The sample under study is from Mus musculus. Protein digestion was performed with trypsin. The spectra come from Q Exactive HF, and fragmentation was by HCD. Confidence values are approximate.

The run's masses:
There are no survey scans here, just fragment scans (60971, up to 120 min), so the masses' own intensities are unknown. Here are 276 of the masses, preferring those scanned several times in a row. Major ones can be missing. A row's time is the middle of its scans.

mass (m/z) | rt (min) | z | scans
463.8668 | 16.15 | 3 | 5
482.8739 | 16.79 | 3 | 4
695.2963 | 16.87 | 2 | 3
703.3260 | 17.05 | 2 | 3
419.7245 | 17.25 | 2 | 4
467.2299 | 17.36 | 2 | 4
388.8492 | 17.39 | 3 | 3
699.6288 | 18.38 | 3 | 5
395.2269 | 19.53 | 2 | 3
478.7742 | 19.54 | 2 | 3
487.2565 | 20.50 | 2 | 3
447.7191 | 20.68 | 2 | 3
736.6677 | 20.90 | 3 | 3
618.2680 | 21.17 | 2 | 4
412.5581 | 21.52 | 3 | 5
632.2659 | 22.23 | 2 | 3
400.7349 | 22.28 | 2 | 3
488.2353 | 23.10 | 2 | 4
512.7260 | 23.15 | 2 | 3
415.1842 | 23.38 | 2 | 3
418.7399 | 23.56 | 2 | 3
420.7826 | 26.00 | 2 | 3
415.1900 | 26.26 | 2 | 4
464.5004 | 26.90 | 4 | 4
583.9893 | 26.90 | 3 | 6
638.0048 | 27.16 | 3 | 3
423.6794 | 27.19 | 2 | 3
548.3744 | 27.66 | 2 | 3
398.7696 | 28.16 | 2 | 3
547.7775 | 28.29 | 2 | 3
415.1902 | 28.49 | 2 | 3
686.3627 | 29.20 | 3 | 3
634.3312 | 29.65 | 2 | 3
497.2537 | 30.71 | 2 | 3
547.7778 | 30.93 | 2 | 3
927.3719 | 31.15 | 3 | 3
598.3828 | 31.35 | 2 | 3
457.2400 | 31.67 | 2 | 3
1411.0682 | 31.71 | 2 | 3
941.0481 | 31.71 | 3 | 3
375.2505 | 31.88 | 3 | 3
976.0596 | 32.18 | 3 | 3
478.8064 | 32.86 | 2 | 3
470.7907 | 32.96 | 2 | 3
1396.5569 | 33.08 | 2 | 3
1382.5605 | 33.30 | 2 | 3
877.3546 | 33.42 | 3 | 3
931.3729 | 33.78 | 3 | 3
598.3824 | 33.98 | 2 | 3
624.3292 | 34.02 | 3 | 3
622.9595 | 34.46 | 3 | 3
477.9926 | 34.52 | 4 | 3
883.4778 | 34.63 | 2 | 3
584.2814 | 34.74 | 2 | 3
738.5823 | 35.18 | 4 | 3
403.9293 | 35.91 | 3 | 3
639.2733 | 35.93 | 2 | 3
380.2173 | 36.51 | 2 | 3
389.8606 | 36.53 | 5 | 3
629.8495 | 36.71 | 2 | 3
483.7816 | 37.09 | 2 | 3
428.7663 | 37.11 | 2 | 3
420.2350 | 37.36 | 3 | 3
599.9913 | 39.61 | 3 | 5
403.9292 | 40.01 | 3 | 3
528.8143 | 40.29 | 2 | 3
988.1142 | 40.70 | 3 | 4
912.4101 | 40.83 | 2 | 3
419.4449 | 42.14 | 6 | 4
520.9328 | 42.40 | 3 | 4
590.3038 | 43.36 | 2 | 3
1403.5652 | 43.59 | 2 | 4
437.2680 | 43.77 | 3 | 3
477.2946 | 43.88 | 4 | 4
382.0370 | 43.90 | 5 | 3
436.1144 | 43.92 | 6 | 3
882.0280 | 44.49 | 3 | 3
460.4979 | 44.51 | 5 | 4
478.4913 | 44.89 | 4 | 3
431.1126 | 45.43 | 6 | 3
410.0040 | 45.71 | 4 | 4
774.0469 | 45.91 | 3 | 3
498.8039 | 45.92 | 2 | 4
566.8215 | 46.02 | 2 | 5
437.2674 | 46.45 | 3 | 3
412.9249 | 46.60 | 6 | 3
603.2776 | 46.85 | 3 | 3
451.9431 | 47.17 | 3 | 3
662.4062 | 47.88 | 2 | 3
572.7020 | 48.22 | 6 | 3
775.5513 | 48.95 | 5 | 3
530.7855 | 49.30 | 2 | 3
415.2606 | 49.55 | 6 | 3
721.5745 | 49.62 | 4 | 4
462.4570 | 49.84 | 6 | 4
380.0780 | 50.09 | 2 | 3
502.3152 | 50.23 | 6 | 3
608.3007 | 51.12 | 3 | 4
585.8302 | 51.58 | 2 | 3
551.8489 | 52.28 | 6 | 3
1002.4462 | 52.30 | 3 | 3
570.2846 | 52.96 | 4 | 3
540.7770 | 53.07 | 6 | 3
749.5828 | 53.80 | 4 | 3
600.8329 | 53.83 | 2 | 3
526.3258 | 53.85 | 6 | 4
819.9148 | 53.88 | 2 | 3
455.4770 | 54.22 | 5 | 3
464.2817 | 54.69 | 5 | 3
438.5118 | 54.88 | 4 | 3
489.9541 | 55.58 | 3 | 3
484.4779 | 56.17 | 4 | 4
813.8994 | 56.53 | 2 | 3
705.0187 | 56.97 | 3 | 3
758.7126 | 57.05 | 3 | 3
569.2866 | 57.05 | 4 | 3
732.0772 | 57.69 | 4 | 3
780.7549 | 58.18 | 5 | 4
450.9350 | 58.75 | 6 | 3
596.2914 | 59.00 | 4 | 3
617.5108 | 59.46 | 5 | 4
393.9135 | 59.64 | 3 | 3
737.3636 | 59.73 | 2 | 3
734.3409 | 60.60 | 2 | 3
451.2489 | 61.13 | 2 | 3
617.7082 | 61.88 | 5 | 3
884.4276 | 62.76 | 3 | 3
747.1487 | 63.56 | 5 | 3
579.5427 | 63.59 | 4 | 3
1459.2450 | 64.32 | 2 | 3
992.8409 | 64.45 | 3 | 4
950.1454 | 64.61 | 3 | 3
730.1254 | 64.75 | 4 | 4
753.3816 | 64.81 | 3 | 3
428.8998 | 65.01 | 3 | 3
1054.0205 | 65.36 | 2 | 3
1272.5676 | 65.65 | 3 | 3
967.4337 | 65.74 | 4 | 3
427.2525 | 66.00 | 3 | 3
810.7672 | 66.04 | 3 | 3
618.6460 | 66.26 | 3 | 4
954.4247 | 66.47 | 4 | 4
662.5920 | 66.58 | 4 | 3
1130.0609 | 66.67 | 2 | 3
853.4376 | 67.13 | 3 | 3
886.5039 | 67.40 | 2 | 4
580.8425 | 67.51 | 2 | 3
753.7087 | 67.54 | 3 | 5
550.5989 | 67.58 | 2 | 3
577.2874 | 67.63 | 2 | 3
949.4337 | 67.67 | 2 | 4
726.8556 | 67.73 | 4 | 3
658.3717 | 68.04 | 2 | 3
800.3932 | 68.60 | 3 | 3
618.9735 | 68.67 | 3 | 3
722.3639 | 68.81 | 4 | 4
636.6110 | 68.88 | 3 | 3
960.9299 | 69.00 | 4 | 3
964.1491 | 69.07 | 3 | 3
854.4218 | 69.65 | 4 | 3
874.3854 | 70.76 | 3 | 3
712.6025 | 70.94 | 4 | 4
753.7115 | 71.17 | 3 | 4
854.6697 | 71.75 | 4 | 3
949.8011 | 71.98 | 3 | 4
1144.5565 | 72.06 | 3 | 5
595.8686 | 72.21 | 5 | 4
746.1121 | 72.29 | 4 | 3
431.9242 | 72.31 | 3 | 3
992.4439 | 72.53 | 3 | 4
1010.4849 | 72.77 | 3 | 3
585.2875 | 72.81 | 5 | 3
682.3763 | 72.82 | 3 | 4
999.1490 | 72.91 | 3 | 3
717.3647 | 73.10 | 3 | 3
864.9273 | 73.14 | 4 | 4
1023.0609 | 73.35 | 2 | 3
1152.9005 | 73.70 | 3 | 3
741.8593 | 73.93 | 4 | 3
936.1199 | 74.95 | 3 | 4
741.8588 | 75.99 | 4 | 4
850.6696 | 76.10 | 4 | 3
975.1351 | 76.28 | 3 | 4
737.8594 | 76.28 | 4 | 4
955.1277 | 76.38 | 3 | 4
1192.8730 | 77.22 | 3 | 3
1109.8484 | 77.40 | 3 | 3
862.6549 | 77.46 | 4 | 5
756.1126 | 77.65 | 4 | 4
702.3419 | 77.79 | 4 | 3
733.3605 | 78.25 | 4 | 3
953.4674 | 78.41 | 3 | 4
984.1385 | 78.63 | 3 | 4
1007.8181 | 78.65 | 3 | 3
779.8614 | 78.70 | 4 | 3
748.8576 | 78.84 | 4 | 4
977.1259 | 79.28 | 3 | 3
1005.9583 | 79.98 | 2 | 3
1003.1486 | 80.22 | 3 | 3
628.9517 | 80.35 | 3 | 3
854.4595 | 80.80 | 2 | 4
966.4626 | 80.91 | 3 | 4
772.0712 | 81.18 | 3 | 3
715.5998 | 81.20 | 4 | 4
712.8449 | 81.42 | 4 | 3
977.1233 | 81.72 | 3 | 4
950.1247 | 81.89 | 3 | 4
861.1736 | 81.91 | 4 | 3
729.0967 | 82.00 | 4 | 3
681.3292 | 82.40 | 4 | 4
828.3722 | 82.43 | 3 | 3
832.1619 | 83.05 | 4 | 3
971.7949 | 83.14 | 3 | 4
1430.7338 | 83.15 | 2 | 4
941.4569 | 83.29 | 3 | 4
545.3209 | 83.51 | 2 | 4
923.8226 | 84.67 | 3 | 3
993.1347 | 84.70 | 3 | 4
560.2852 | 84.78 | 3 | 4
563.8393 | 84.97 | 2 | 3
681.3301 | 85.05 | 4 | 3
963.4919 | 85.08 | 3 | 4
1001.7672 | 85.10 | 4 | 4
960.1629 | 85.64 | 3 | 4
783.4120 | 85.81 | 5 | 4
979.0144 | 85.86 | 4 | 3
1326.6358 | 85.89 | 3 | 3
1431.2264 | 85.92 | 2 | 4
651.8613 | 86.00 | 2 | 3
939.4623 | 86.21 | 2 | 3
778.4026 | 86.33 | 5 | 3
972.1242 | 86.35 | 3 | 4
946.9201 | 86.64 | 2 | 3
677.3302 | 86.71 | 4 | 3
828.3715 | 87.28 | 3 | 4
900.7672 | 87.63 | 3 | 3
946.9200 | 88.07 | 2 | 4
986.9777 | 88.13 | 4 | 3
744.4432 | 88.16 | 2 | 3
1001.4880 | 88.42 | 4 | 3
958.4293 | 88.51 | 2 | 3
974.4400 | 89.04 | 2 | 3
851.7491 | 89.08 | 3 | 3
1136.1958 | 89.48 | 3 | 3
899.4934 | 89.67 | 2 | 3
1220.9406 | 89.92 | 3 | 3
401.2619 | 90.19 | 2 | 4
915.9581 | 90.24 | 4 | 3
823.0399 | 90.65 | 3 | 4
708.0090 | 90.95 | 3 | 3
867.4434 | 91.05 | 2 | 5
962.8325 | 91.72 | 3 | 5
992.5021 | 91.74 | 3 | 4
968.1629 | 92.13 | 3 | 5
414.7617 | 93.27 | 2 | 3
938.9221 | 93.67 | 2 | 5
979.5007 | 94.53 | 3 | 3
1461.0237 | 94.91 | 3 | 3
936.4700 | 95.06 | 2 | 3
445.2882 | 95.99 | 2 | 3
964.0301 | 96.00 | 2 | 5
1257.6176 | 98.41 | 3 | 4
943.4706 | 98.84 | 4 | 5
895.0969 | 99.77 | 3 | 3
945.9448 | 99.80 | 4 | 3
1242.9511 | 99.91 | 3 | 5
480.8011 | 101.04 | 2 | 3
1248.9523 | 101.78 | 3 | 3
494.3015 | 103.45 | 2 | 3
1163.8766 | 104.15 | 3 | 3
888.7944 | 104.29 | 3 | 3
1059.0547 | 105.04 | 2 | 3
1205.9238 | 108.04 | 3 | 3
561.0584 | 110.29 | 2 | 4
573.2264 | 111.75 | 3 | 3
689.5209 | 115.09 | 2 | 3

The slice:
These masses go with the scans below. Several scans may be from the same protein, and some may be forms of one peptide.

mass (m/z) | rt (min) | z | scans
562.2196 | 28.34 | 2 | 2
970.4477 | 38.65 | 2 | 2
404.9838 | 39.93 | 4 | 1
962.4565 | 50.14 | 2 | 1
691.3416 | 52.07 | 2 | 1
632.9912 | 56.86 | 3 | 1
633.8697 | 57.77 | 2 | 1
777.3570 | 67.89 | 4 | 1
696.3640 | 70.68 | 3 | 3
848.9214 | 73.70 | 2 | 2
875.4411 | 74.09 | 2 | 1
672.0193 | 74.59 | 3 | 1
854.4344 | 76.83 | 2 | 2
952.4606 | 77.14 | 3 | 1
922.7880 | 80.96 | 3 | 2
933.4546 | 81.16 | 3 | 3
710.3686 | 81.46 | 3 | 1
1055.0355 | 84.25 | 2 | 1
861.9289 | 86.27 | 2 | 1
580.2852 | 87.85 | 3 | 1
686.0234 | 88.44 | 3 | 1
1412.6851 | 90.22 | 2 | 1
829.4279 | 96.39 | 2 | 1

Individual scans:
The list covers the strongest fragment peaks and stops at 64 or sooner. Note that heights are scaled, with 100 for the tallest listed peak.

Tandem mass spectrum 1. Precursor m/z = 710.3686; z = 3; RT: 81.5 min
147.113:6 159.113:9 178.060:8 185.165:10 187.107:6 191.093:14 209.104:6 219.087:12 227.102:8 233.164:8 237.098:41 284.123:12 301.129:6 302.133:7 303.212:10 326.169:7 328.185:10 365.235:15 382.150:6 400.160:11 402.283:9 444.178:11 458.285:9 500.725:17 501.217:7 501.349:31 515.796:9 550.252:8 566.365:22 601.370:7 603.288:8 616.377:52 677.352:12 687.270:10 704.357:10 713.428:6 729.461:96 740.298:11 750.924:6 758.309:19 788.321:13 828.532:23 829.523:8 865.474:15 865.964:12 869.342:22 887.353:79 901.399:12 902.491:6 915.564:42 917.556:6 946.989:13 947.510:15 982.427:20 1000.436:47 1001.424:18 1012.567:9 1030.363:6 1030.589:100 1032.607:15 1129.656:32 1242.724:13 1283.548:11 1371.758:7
Explained peaks: 147.113 y1, 159.113 SV-28 internal, 187.107 SV internal, 209.104 a2, 219.087 b2-18, 237.098 b2, 284.123 VDS-18 internal, 301.129 HY internal, 302.133 VDS internal, 303.212 y2, 328.185 LVD internal, 365.235 y6^2, 382.150 b3-18, 400.160 b3, 402.283 y3, 444.178 b8^2, 458.285 y8^2, 500.725 b9^2, 501.217 b4, 501.349 y4, 515.796 y9^2, 550.252 b10^2, 616.377 y5, 677.352 y18^3, 687.270 b6, 704.357 precursor-18^3, 729.461 y6, 740.298 b7-18, 758.309 b7, 828.532 y7, 865.474 y16^2, 869.342 b8-18, 887.353 b8, 915.564 y8, 946.989 y17^2, 982.427 b9-18, 1000.436 b9, 1012.567 y9-18, 1030.589 y9, 1129.656 y10, 1242.724 y11, 1283.548 b12-18
Likeliest peptide: (ac)-GHYTEGAELVDSVLDVVRK
Posterior probability: 0.80
Runners-up: another sequence or form - 0.20

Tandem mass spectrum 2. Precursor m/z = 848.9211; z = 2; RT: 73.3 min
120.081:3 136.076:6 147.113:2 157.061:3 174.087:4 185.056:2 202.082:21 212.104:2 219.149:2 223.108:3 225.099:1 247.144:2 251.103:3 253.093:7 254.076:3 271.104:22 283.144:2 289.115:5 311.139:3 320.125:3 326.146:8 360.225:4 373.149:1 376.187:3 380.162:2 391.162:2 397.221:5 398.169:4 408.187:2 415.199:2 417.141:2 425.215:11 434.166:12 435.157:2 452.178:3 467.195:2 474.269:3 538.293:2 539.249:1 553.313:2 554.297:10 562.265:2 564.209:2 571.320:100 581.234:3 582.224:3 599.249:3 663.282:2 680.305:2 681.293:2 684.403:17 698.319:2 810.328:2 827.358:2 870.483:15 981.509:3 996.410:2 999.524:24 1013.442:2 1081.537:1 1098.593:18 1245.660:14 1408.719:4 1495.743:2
Explained peaks: 120.081 F immonium, 136.076 Y immonium, 147.113 y1, 174.087 a2, 185.056 b2-17, 202.082 b2, 212.104 PN internal, 219.149 FV-28 internal, 223.108 SY-28 internal, 247.144 FV internal, 251.103 SY internal, 271.104 b3-18, 283.144 YF-28 internal, 289.115 b3, 311.139 YF internal, 326.146 PNN internal, 360.225 y3, 376.187 FVE internal, 380.162 SYF-18 internal, 397.221 WIP internal, 398.169 SYF internal, 415.199 VEW internal, 425.215 PNNV internal, 434.166 b4-18, 452.178 b4, 474.269 y4, 539.249 YFVE internal, 554.297 y5-17, 562.265 FVEW internal, 571.320 y5, 581.234 b5-18, 582.224 b5-17, 599.249 b5, 680.305 b6-18, 681.293 b6-17, 684.403 y6, 698.319 b6, 810.328 b7-17, 827.358 b7, 870.483 y7, 981.509 y8-18, 996.410 b8-17, 999.524 y8, 1013.442 b8, 1098.593 y9, 1245.660 y10, 1408.719 y11, 1495.743 y12
Likeliest peptide: NSSYFVEWIPNNVK
Posterior probability: 0.99
Runners-up: nothing close

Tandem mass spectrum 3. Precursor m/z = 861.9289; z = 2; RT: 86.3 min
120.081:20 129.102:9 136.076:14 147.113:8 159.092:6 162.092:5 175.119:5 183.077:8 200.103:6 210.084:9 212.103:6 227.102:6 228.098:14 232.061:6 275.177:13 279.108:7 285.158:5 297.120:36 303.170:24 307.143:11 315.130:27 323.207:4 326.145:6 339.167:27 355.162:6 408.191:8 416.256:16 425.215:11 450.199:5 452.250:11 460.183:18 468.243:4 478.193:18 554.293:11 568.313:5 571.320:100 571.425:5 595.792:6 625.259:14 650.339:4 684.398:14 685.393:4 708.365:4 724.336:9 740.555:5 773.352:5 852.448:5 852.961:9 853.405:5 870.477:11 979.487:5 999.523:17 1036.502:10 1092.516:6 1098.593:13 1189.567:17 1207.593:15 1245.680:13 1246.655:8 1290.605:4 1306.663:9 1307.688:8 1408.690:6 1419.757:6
Relative to scan 2, the neutral mass is about 26.02 Da heavier. Recurring here: scan 2's y1, y5, y6, y7, y8 and y9. Shifted by that mass: scan 2's b2 to 228.098, b3 to 315.130, b4 to 478.193, b5 to 625.259, b6 to 724.336.
Explained peaks: 120.081 F immonium, 129.102 y1-18, 136.076 Y immonium, 147.113 y1, 159.092 W immonium, 200.103 a2, 210.084 b2-18, 212.103 PN internal, 228.098 b2, 297.120 b3-18, 315.130 b3, 326.145 PNN internal, 425.215 PNNV internal, 450.199 a4, 460.183 b4-18, 478.193 b4, 554.293 y5-17, 571.320 y5, 625.259 b5, 684.398 y6, 724.336 b6, 853.405 precursor-17^2, 870.477 y7, 999.523 y8, 1098.593 y9
Likeliest peptide: (+26)-NSSYFVEWIPNNVK
Posterior probability: 0.90
Runners-up: nothing close

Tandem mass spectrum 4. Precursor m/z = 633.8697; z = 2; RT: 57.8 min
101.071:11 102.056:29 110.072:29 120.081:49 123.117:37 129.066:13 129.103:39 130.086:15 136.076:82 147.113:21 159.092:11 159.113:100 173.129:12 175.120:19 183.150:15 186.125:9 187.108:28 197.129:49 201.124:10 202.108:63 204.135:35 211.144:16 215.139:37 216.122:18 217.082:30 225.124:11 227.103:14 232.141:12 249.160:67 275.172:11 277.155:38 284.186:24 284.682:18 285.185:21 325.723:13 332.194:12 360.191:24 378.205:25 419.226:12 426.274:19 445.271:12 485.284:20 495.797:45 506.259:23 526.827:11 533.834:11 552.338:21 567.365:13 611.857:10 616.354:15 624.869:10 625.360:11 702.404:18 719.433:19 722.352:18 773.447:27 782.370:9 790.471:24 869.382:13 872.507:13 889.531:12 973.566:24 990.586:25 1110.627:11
Explained peaks: 120.081 F immonium, 136.076 Y immonium, 175.120 y1, 232.141 y2, 249.160 a2, 277.155 b2, 360.191 b3-18, 378.205 b3, 445.271 y8^2, 495.797 y9^2, 552.338 y10^2, 624.869 precursor-18^2, 625.360 precursor-17^2, 702.404 y6-17, 719.433 y6, 773.447 y7-17, 790.471 y7, 872.507 y8-17, 889.531 y8, 973.566 y9-17, 990.586 y9
Likeliest peptide: YLTVAAIFRGR
Posterior probability: 0.99
Runners-up: nothing close

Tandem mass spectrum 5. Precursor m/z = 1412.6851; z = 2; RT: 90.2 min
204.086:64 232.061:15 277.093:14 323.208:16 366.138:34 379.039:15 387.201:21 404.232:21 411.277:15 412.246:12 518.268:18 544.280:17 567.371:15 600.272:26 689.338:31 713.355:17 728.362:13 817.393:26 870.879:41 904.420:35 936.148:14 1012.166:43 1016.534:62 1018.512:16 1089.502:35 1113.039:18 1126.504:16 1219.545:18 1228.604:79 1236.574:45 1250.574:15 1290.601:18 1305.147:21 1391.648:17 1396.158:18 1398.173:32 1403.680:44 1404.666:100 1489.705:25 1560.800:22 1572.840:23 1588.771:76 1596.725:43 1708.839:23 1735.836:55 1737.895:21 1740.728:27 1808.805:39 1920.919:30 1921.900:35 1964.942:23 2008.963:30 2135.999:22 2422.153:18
Explained peaks: 387.201 y3-17, 404.232 y3, 518.268 y4, 600.272 b6, 689.338 y6, 713.355 b7, 817.393 y8, 904.420 y9, 1016.534 b9, 1089.502 y11, 1113.039 y20^2, 1219.545 y12-17, 1228.604 b11, 1236.574 y12, 1403.680 precursor-18^2, 1489.705 b13, 1588.771 b14, 1596.725 y15, 1735.836 b15, 1808.805 y17, 1920.919 b17, 1964.942 y18, 2135.999 b20
Likeliest peptide: (+26)-SGPFGQIFRPDNFVFGQSGAGNNWAK
Posterior probability: 0.80
Runners-up: another sequence or form - 0.20

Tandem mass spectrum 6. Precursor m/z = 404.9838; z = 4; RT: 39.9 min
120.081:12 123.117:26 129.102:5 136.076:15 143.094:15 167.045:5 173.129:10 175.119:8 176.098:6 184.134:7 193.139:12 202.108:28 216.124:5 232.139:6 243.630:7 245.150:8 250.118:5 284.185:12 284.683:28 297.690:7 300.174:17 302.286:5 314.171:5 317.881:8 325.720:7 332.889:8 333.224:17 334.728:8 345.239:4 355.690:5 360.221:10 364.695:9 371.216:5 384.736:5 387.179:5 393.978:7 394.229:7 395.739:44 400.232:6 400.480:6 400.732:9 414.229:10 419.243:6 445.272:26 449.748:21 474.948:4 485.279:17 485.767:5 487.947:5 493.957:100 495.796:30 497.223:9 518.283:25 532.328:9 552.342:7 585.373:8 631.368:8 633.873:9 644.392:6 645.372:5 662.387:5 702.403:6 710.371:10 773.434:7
Compared with scan 4, the neutral mass is about 350.18 Da heavier. The peaks in common include scan 4's y1, y2, y8^2, y9^2 and y10^2.
Explained peaks: 120.081 F immonium, 136.076 Y immonium, 175.119 y1, 176.098 b3^2, 232.139 y2, 314.171 b5^2, 355.690 b6-18^2, 360.221 y6^2, 364.695 b6^2, 371.216 y3-17, 395.739 y7^2, 400.480 precursor-18^4, 400.732 precursor-18^4 isotope, 414.229 b7^2, 445.272 y8^2, 449.748 b8^2, 474.948 y12^3, 493.957 y13^3, 495.796 y9^2, 497.223 b4-17, 518.283 y4-17, 552.342 y10^2, 631.368 y5-17, 633.873 y11^2, 702.403 y6-17, 710.371 b6-18, 773.434 y7-17
Likeliest peptide: HGRYLTVAAIFRGR
Posterior probability: 0.99
Runners-up: nothing close

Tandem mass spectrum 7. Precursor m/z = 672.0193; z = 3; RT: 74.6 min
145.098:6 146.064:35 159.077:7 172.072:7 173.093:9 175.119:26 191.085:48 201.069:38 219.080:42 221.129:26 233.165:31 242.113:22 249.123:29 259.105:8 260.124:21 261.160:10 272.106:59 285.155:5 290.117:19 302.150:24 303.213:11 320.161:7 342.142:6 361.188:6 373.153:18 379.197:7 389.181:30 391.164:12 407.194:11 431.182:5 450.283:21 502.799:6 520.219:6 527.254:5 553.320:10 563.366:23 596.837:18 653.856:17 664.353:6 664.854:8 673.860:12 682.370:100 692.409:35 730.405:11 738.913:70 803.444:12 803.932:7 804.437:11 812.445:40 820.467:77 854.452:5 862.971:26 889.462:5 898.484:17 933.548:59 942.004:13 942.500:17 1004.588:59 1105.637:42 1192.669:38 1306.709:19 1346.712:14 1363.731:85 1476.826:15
Explained peaks: 145.098 AT-28 internal, 159.077 SA internal, 172.072 GN internal, 173.093 AT internal, 175.119 y1, 191.085 a2, 201.069 b2-18, 219.080 b2, 221.129 TF-28 internal, 233.165 FI-28 internal, 242.113 SAT-18 internal, 249.123 TF internal, 259.105 GNS internal, 260.124 SAT internal, 261.160 FI internal, 272.106 b3-18, 285.155 IGN internal, 290.117 b3, 302.150 ATF-18 internal, 303.213 y2, 320.161 ATF internal, 373.153 b4-18, 391.164 b4, 407.194 SATF internal, 450.283 y3, 502.799 y8^2, 520.219 b5-18, 553.320 y9^2, 563.366 y4, 596.837 y10^2, 653.856 y11^2, 673.860 y12-17^2, 682.370 y12^2, 692.409 y5, 730.405 y13-17^2, 738.913 y13^2, 803.444 y6-17, 803.932 y14-17^2, 804.437 y14-17^2 isotope, 812.445 y14^2, 820.467 y6, 854.452 y15-17^2, 862.971 y15^2, 898.484 y16^2, 933.548 y7, 942.004 y17^2, 942.500 y17^2 isotope, 1004.588 y8, 1105.637 y9, 1192.669 y10, 1306.709 y11, 1346.712 y12-17, 1363.731 y12, 1476.826 y13
Likeliest peptide: MSATFIGNSTAIQELFKR
Posterior probability: 0.99
Runners-up: nothing close

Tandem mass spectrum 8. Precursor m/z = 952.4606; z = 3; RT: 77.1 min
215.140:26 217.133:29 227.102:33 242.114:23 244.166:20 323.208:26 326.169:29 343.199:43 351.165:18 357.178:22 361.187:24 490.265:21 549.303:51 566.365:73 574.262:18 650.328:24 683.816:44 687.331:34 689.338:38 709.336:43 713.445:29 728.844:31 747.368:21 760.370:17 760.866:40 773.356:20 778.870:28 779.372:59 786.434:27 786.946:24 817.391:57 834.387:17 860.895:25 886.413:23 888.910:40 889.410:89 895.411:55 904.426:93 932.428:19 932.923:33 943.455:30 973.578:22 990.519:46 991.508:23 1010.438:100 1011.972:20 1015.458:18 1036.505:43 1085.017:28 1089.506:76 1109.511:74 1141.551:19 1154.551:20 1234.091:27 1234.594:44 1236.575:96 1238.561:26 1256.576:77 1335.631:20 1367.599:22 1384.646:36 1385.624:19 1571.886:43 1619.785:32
Explained peaks: 242.114 b3, 361.187 NFV internal, 574.262 b6, 687.331 b12^2, 689.338 y6, 760.370 y7, 760.866 b13^2, 817.391 y8, 886.413 y9-18, 904.426 y9, 990.519 b9, 1015.458 y10-17, 1085.017 y19^2, 1089.506 y11, 1141.551 y20^2, 1234.091 y22^2, 1234.594 y22^2 isotope, 1236.575 y12, 1335.631 y13, 1384.646 y25^2, 1619.785 b14
Likeliest peptide: SGPFGQIFRPD(cam)NFVFGQSGAGNNWAK
Posterior probability: 0.70
Runners-up: another sequence or form - 0.30

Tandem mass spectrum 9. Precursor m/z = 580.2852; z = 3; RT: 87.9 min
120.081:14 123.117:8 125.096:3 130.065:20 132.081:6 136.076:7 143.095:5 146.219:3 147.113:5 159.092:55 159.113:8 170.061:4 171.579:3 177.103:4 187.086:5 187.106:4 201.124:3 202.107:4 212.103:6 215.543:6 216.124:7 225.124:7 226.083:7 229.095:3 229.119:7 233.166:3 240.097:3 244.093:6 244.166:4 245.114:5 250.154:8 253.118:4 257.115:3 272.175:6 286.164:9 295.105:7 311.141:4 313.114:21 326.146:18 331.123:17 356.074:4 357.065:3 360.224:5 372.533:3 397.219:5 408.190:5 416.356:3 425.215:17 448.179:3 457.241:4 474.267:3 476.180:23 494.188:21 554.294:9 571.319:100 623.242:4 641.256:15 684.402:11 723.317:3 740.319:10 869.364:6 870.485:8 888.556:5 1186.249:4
Relative to scan 2, the neutral mass is about 42.01 Da heavier. The peaks in common include that scan's y1, y3, y4, y5, y6 and y7. Shifted by that mass: that scan's b2 to 244.093, b3 to 331.123, b4 to 494.188, b5 to 641.256, b6 to 740.319.
Explained peaks: 120.081 F immonium, 136.076 Y immonium, 147.113 y1, 159.092 W immonium, 201.124 VE-28 internal, 212.103 PN internal, 226.083 b2-18, 229.095 NN internal, 229.119 VE internal, 244.093 b2, 286.164 y5^2, 311.141 YF internal, 313.114 b3-18, 326.146 PNN internal, 331.123 b3, 360.224 y3, 425.215 PNNV internal, 457.241 y4-17, 474.267 y4, 476.180 b4-18, 494.188 b4, 554.294 y5-17, 571.319 y5, 623.242 b5-18, 641.256 b5, 684.402 y6, 740.319 b6, 869.364 b7, 870.485 y7
Likeliest peptide: (ac)-NSSYFVEWIPNNVK
Posterior probability: 0.90
Runners-up: nothing close

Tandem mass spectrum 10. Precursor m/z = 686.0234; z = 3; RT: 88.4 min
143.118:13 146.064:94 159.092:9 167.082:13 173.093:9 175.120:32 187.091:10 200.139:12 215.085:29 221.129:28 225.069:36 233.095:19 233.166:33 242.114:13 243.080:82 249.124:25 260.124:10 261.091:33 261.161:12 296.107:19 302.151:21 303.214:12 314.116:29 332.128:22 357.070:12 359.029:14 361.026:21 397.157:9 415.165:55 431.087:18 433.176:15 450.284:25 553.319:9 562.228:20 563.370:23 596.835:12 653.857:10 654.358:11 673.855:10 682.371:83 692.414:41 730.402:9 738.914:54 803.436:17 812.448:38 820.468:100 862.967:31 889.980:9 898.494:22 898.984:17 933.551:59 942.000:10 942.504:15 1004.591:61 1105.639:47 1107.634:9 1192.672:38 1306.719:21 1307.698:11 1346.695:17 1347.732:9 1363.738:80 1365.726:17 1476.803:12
Relative to scan 7, this peptide measures about 42.01 Da heavier. Shared peaks include scan 7's y12, y12^2, y13, y13^2, y14^2, y15^2, y16^2 and y17^2. Shifted by that mass: that scan's b2 to 261.091, b3 to 332.128, b4 to 433.176.
Explained peaks: 146.064 a1, 173.093 AT internal, 175.120 y1, 221.129 TF-28 internal, 233.095 a2, 233.166 FI-28 internal, 242.114 SAT-18 internal, 243.080 b2-18, 249.124 TF internal, 260.124 SAT internal, 261.091 b2, 261.161 FI internal, 303.214 y2, 314.116 b3-18, 332.128 b3, 415.165 b4-18, 433.176 b4, 450.284 y3, 553.319 y9^2, 562.228 b5-18, 563.370 y4, 596.835 y10^2, 653.857 y11^2, 654.358 y11^2 isotope, 673.855 y12-17^2, 682.371 y12^2, 692.414 y5, 730.402 y13-17^2, 738.914 y13^2, 803.436 y6-17, 812.448 y14^2, 820.468 y6, 862.967 y15^2, 889.980 y16-17^2, 898.494 y16^2, 933.551 y7, 942.000 y17^2, 942.504 y17^2 isotope, 1004.591 y8, 1105.639 y9, 1192.672 y10, 1306.719 y11, 1346.695 y12-17, 1363.738 y12, 1476.803 y13
Likeliest peptide: (+26)-M(ox)SATFIGNSTAIQELFKR
Posterior probability: 0.90
Runners-up: nothing close

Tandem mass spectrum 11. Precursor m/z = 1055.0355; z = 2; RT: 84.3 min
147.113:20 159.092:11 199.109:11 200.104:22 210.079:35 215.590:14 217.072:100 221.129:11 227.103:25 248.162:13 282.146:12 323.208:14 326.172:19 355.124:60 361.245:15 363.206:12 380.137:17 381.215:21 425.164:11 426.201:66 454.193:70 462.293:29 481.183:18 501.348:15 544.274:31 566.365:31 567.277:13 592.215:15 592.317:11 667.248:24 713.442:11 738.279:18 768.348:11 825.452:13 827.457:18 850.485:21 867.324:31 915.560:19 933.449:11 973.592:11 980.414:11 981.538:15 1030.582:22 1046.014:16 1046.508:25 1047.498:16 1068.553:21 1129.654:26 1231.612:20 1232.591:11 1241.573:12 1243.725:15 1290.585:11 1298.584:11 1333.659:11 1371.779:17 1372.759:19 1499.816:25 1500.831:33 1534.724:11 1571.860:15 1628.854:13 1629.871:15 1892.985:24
Explained peaks: -
Likeliest peptide: unknown

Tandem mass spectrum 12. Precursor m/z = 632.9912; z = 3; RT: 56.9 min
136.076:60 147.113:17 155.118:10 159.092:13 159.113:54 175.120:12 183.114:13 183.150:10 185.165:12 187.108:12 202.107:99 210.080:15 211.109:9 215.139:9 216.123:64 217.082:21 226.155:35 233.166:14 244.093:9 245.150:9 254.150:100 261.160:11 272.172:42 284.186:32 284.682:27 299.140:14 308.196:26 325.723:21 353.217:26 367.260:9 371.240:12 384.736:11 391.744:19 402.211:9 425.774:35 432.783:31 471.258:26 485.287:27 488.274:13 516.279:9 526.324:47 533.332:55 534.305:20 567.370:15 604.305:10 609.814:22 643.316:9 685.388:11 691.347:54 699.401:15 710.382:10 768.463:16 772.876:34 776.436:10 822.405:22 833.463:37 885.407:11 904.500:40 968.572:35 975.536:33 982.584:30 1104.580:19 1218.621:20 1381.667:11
Explained peaks: 136.076 Y immonium, 175.120 y1, 226.155 a2, 254.150 b2, 272.172 y2, 353.217 b3, 371.240 y3, 488.274 y9^2, 516.279 b4, 534.305 y4, 609.814 y11^2, 691.347 y12^2, 772.876 y13^2, 776.436 y6, 822.405 y14^2, 833.463 y7, 904.500 y8, 975.536 y9, 1104.580 y10, 1218.621 y11
Likeliest peptide: (+26)-INVYYNEAAGNKYVPR
Posterior probability: 0.80
Runners-up: another sequence or form - 0.20

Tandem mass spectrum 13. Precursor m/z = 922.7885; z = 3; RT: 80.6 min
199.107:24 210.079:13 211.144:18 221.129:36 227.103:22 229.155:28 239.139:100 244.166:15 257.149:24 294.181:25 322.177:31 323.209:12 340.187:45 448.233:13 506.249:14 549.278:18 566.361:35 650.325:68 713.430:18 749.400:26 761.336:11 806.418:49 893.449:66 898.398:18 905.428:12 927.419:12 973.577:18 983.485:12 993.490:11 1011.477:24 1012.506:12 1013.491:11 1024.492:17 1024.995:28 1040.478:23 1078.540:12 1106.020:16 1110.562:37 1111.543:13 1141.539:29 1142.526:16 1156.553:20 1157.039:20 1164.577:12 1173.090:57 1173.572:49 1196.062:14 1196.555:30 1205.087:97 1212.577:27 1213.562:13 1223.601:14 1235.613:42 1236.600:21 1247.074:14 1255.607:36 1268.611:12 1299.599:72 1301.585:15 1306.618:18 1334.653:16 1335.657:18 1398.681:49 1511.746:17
Explained peaks: 199.107 TP internal, 229.155 a2, 239.139 b2-18, 257.149 b2, 340.187 b3-18, 448.233 y3, 549.278 y4, 650.325 y5, 749.400 y6, 806.418 y7, 893.449 y8, 1024.492 y19^2, 1024.995 y19^2 isotope, 1040.478 y9, 1106.020 y20^2, 1141.539 y10, 1156.553 y21^2, 1196.062 y22-18^2, 1196.555 y22-17^2, 1205.087 y22^2, 1212.577 y11, 1247.074 y23-17^2, 1255.607 b11, 1299.599 y12, 1398.681 y13, 1511.746 y14
Likeliest peptide: (ac)-LTTPTYGDLNHLVSATM(ox)SGVTTC(cam)LR
Posterior probability: 0.85
Runners-up: another sequence or form - 0.15

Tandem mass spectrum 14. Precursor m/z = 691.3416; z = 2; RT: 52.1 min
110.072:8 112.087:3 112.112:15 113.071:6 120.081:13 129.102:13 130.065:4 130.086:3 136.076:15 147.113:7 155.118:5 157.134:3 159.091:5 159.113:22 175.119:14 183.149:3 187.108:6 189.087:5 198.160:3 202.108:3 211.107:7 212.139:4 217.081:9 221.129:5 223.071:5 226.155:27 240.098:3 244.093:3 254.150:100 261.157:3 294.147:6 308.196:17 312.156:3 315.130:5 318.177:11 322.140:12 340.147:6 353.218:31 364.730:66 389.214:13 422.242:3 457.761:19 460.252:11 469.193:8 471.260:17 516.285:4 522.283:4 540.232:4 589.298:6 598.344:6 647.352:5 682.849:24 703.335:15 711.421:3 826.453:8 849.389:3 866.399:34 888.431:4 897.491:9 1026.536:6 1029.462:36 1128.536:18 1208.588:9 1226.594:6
Explained peaks: 112.112 a1, 129.102 y1-18, 130.086 y1-17, 136.076 Y immonium, 147.113 y1, 226.155 a2, 244.093 NE internal, 254.150 b2, 261.157 y2, 315.130 NEA internal, 318.177 y3, 353.218 b3, 389.214 y4, 460.252 y5, 516.285 b4, 589.298 y6, 703.335 y7, 866.399 y8, 1029.462 y9, 1128.536 y10
Likeliest peptide: (+26)-INVYYNEAAGNK
Posterior probability: 0.85
Runners-up: another sequence or form - 0.15

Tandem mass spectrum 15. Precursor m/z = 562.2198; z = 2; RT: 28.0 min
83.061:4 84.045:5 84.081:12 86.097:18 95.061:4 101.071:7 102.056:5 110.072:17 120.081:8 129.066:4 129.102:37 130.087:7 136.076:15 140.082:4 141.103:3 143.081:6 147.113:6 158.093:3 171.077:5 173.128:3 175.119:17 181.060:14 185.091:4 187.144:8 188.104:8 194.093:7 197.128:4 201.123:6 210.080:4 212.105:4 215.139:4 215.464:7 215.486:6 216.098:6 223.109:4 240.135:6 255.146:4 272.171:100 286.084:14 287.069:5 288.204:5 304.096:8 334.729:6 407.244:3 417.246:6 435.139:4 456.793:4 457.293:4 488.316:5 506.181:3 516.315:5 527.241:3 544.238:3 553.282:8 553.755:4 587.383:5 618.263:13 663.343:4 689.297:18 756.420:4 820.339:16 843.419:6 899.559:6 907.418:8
Explained peaks: 129.066 a1, 158.093 y1-17, 175.119 y1, 255.146 y2-17, 272.171 y2, 286.084 b2-18, 287.069 b2-17, 304.096 b2, 435.139 b3, 506.181 b4, 618.263 y5, 689.297 y6, 820.339 y7
Likeliest peptide: (ac)-NM(ox)MAAC(cam)DPR
Posterior probability: 0.85
Runners-up: another sequence or form - 0.15

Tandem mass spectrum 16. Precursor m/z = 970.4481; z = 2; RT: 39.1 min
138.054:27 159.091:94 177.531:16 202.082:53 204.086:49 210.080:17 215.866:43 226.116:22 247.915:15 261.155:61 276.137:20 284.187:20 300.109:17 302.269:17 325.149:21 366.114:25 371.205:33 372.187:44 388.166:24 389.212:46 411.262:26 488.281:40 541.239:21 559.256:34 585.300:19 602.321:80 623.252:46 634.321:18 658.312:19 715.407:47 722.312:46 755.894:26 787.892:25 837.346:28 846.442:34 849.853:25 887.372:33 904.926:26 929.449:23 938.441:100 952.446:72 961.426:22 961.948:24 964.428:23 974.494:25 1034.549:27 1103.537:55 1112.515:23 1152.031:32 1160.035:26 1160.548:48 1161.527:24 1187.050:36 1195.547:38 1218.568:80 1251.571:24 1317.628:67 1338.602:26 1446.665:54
Explained peaks: 261.155 y2, 276.137 M(ox)K internal, 366.114 b3, 372.187 y3-17, 389.212 y3, 488.281 y4, 585.300 y5-17, 602.321 y5, 623.252 b5, 715.407 y6, 722.312 b6, 787.892 y13^2, 837.346 b7, 846.442 y7, 904.926 y15^2, 938.441 precursor-64^2, 961.426 precursor-18^2, 961.948 precursor-17^2, 974.494 y8, 1103.537 y9, 1218.568 y10, 1317.628 y11, 1446.665 y12
Likeliest peptide: MSM(ox)KEVDEQMLNVQNK
Posterior probability: 0.95
Runners-up: M(ox)SMKEVDEQMLNVQNK - 0.05
The peaks do not settle the modification site.

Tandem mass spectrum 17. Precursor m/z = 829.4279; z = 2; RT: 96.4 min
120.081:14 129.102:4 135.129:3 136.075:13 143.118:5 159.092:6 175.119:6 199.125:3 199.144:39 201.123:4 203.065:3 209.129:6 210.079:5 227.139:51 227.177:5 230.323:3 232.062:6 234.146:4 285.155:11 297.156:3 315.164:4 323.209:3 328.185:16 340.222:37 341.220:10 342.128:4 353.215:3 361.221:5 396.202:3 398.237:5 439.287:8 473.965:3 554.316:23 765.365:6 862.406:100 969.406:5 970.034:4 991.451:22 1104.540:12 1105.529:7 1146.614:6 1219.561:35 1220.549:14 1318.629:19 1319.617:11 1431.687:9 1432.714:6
Explained peaks: 175.119 y1, 199.144 a2, 203.065 DS internal, 209.129 b2-18, 227.139 b2, 227.177 IL internal, 328.185 LVD internal, 340.222 b3, 361.221 y3, 439.287 b4, 554.316 b5, 765.365 y7, 862.406 y8, 991.451 y9, 1104.540 y10, 1219.561 y11, 1318.629 y12
Likeliest peptide: (ac)-AILVDLEPGTMDSVR
Posterior probability: 0.90
Runners-up: nothing close

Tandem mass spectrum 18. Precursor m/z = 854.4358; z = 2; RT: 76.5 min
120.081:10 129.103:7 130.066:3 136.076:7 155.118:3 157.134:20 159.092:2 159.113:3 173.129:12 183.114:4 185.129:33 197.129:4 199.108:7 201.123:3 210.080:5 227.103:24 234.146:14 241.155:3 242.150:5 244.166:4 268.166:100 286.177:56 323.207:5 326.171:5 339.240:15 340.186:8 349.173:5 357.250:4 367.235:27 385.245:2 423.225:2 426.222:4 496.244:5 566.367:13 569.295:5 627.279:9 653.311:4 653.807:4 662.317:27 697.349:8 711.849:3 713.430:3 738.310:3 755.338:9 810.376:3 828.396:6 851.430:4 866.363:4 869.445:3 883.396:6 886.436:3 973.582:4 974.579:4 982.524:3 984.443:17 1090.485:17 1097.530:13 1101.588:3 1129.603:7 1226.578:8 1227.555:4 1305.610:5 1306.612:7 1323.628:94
Explained peaks: 120.081 F immonium, 129.103 y1-18, 157.134 a2, 173.129 TV-28 internal, 183.114 TV-18 internal, 185.129 b2, 197.129 VP internal, 199.108 PE-28 internal, 201.123 TV internal, 227.103 PE internal, 234.146 y2, 268.166 b3-18, 286.177 b3, 326.171 VPE internal, 340.186 PEL internal, 349.173 y3, 357.250 a4, 367.235 b4-18, 385.245 b4, 496.244 y4, 569.295 PELTQ internal, 627.279 y5, 653.311 y11-18^2, 653.807 y11-17^2, 662.317 y11^2, 697.349 PELTQQ internal, 711.849 y12^2, 738.310 y6-17, 755.338 y6, 866.363 y7-17, 883.396 y7, 984.443 y8, 1097.530 y9, 1226.578 y10, 1305.610 y11-18, 1306.612 y11-17, 1323.628 y11
Likeliest peptide: ALTVPELTQQMFDSK
Posterior probability: 0.99
Runners-up: nothing close

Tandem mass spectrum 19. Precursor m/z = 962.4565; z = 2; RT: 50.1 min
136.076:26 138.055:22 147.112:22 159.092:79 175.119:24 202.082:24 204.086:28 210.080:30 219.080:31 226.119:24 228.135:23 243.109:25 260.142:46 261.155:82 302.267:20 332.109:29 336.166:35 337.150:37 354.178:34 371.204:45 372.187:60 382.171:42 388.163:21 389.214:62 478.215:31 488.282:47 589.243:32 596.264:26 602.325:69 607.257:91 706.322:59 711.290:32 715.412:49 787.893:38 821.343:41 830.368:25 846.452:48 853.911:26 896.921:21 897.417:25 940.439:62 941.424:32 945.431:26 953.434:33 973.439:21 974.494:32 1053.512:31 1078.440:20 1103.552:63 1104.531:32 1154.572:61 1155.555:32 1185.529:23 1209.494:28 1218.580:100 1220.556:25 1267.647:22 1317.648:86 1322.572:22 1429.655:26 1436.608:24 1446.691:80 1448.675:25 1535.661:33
Compared with scan 16, this peptide measures about 15.98 Da lighter. Recurring here: scan 16's y6, y7, y8, y9, y10, y11, y12 and y13^2. Shifted by that mass, divided by the ion's charge: that scan's b5 to 607.257, b6 to 706.322, y15^2 to 896.921.
Explained peaks: 147.112 y1, 219.080 b2, 228.135 LN internal, 243.109 QN internal, 260.142 MK internal, 261.155 y2, 332.109 b3-18, 371.204 y3-18, 372.187 y3-17, 389.214 y3, 478.215 b4, 488.282 y4, 589.243 b5-18, 602.325 y5, 607.257 b5, 706.322 b6, 715.412 y6, 787.893 y13^2, 821.343 b7, 846.452 y7, 896.921 y15^2, 897.417 y15^2 isotope, 953.434 precursor-18^2, 974.494 y8, 1078.440 b9, 1103.552 y9, 1209.494 b10, 1218.580 y10, 1317.648 y11, 1322.572 b11, 1429.655 y12-17, 1436.608 b12, 1446.691 y12
Likeliest peptide: MSMKEVDEQMLNVQNK
Posterior probability: 0.99
Runners-up: nothing close

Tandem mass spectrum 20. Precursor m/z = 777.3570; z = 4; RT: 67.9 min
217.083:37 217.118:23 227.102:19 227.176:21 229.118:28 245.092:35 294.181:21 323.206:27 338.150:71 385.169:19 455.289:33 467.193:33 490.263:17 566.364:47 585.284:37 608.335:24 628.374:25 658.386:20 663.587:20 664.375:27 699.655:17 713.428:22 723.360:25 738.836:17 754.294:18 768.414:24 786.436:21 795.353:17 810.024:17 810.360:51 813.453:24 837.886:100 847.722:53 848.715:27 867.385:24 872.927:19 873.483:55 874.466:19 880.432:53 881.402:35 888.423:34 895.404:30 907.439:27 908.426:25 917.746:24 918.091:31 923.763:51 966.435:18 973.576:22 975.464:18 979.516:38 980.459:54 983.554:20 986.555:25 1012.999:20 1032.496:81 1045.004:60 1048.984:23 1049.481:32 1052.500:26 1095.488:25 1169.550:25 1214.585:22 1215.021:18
Explained peaks: 338.150 b2, 467.193 b3, 585.284 y10^2, 658.386 y5, 699.655 y19^3, 738.836 y13^2, 810.024 y22^3, 837.886 y15^2, 847.722 y23^3, 881.402 b7, 895.404 y16^2, 923.763 y25^3, 975.464 y8, 980.459 y18^2, 1032.496 y9, 1048.984 y19^2, 1049.481 y19^2 isotope, 1169.550 y10
Likeliest peptide: FW(kyn)EVISDEHGIDPTGSYHGDSDLQLER
Posterior probability: 0.90
Runners-up: nothing close

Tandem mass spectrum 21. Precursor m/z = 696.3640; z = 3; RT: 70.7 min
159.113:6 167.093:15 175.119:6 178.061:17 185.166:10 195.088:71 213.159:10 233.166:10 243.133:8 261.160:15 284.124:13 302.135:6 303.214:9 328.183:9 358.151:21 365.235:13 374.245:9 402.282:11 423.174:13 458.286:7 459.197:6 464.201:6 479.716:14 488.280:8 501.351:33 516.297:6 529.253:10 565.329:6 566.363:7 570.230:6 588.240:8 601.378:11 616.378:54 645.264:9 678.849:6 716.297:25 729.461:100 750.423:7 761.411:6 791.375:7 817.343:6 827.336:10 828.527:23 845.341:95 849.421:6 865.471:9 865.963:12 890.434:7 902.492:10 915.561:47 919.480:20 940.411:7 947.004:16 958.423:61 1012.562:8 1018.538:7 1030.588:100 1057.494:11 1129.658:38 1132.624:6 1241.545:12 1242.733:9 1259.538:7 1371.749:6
Explained peaks: 167.093 a2, 185.166 LV-28 internal, 195.088 b2, 213.159 LV internal, 243.133 EL internal, 284.124 VDS-18 internal, 302.135 VDS internal, 303.214 y2, 358.151 b3, 365.235 y6^2, 402.282 y3, 423.174 b8^2, 458.286 y8^2, 459.197 b4, 479.716 b9^2, 501.351 y4, 529.253 b10^2, 565.329 y10^2, 570.230 b5-18, 588.240 b5, 616.378 y5, 645.264 b6, 716.297 b7, 729.461 y6, 750.423 y14^2, 817.343 a8, 827.336 b8-18, 828.527 y7, 845.341 b8, 865.471 y16^2, 915.561 y8, 940.411 b9-18, 947.004 y17^2, 958.423 b9, 1030.588 y9, 1057.494 b10, 1129.658 y10, 1241.545 b12-18, 1242.733 y11, 1259.538 b12
Likeliest peptide: GHYTEGAELVDSVLDVVRK
Posterior probability: 0.99
Runners-up: nothing close

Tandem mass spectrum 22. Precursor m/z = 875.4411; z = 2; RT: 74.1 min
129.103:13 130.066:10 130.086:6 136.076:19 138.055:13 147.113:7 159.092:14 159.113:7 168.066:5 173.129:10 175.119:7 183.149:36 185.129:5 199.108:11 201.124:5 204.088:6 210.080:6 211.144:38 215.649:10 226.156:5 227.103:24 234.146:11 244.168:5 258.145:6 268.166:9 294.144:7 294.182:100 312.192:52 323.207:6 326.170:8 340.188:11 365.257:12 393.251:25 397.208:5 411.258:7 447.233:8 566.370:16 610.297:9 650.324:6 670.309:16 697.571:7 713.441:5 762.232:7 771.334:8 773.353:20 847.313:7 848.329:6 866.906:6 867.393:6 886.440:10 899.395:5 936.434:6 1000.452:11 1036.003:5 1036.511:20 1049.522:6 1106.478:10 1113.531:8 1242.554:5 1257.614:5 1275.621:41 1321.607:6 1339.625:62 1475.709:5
Explained peaks: 129.103 y1-18, 130.086 y1-17, 147.113 y1, 173.129 TV-28 internal, 183.149 a2, 199.108 PE-28 internal, 201.124 TV internal, 211.144 b2, 227.103 PE internal, 234.146 y2, 294.182 b3-18, 312.192 b3, 326.170 VPE internal, 340.188 PEL internal, 393.251 b4-18, 411.258 b4, 670.309 y11^2, 771.334 y6, 899.395 y7, 1000.452 y8, 1049.522 y9-64, 1113.531 y9, 1242.554 y10, 1275.621 y11-64, 1321.607 y11-18, 1339.625 y11
Likeliest peptide: (+26)-ALTVPELTQQM(ox)FDSK
Posterior probability: 0.85
Runners-up: another sequence or form - 0.15

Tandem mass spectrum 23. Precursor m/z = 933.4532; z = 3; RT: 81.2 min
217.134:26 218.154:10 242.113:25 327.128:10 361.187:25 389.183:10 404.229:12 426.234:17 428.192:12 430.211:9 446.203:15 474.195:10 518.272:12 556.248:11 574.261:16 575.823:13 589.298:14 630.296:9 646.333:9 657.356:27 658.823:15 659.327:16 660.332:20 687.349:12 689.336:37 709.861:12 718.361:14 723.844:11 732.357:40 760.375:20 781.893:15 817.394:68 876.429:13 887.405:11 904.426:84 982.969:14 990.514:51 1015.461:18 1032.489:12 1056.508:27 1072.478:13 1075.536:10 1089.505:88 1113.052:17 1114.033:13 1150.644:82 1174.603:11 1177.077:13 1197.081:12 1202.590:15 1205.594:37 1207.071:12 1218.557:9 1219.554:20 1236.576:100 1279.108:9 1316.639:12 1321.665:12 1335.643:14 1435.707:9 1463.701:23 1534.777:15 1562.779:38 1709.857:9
Explained peaks: 242.113 b3, 327.128 PDN internal, 361.187 a4, 389.183 b4, 404.229 y3, 428.192 b5-18, 430.211 PFGQ internal, 446.203 b5, 474.195 PDNF internal, 518.272 y4, 556.248 b6-18, 574.261 b6, 658.823 b12^2, 659.327 y13-18^2, 687.349 b7, 689.336 y6, 723.844 b13-17^2, 732.357 b13^2, 760.375 y7, 781.893 b14^2, 817.394 y8, 887.405 y9-17, 904.426 y9, 982.969 y18^2, 990.514 b9, 1015.461 y10-17, 1032.489 y10, 1056.508 y19^2, 1072.478 y11-17, 1089.505 y11, 1113.052 y20^2, 1174.603 a11, 1177.077 y21^2, 1197.081 y22-17^2, 1202.590 b11, 1205.594 y22^2, 1218.557 y12-18, 1219.554 y12-17, 1236.576 y12, 1279.108 y23^2, 1316.639 b12, 1335.643 y13, 1435.707 a13, 1463.701 b13, 1534.777 a14, 1562.779 b14, 1709.857 b15
Likeliest peptide: SGPFGQIFRPDNFVFGQSGAGNNWAK
Posterior probability: 0.99
Runners-up: nothing close

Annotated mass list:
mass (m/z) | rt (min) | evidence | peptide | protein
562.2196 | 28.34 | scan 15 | (ac)-NM(ox)MAAC(cam)DPR | Tubb2a (or a close relative)
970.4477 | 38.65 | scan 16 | MSM(ox)KEVDEQMLNVQNK (site uncertain) | Tubb2a (or a close relative)
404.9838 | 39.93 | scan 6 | HGRYLTVAAIFRGR | Tubb2a (or a close relative)
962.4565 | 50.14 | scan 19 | MSMKEVDEQMLNVQNK | Tubb2a (or a close relative)
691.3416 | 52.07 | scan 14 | (+26)-INVYYNEAAGNK | Tubb2a
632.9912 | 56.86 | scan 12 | (+26)-INVYYNEAAGNKYVPR (uncertain) | Tubb2a, if the peptide is right
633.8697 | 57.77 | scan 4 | YLTVAAIFRGR | Tubb2a (or a close relative)
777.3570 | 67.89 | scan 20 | FW(kyn)EVISDEHGIDPTGSYHGDSDLQLER | Tubb2a (or a close relative)
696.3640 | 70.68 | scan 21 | GHYTEGAELVDSVLDVVRK | Tubb2a (or a close relative)
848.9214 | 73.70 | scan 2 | NSSYFVEWIPNNVK | Tubb2a (or a close relative)
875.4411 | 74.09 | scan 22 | (+26)-ALTVPELTQQM(ox)FDSK | Tubb2a (or a close relative)
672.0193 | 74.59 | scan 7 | MSATFIGNSTAIQELFKR | Tubb2a (or a close relative)
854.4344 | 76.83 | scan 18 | ALTVPELTQQMFDSK | Tubb2a (or a close relative)
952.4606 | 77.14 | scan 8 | SGPFGQIFRPD(cam)NFVFGQSGAGNNWAK (uncertain) | Tubb2a (or a close relative), if the peptide is right
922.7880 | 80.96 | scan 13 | (ac)-LTTPTYGDLNHLVSATM(ox)SGVTTC(cam)LR | Tubb2a (or a close relative)
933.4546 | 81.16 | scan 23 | SGPFGQIFRPDNFVFGQSGAGNNWAK | Tubb2a (or a close relative)
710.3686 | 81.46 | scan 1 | (ac)-GHYTEGAELVDSVLDVVRK (uncertain) | Tubb2a (or a close relative), if the peptide is right
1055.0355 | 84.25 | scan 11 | unknown | -
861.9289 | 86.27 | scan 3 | (+26)-NSSYFVEWIPNNVK | Tubb2a (or a close relative)
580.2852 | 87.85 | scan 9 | (ac)-NSSYFVEWIPNNVK | Tubb2a (or a close relative)
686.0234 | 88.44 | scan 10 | (+26)-M(ox)SATFIGNSTAIQELFKR | Tubb2a (or a close relative)
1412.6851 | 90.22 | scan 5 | (+26)-SGPFGQIFRPDNFVFGQSGAGNNWAK (uncertain) | Tubb2a (or a close relative), if the peptide is right
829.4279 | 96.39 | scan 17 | (ac)-AILVDLEPGTMDSVR | Tubb2a (or a close relative)

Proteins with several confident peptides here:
- Scans 2, 3, 4, 6, 7, 9, 10, 13, 14, 15, 16, 17, 18, 19, 20, 21, 22 and 23: 13 peptides of Tubulin beta-2A chain (Tubb2a, Q7TMM9). These scans cover residues 20-58, 63-122, 217-241, 283-350 and 363-380 of its 445 residues. 12 of the peptides could also come from a close relative. Scans 1, 5, 8 and 12 may belong here too.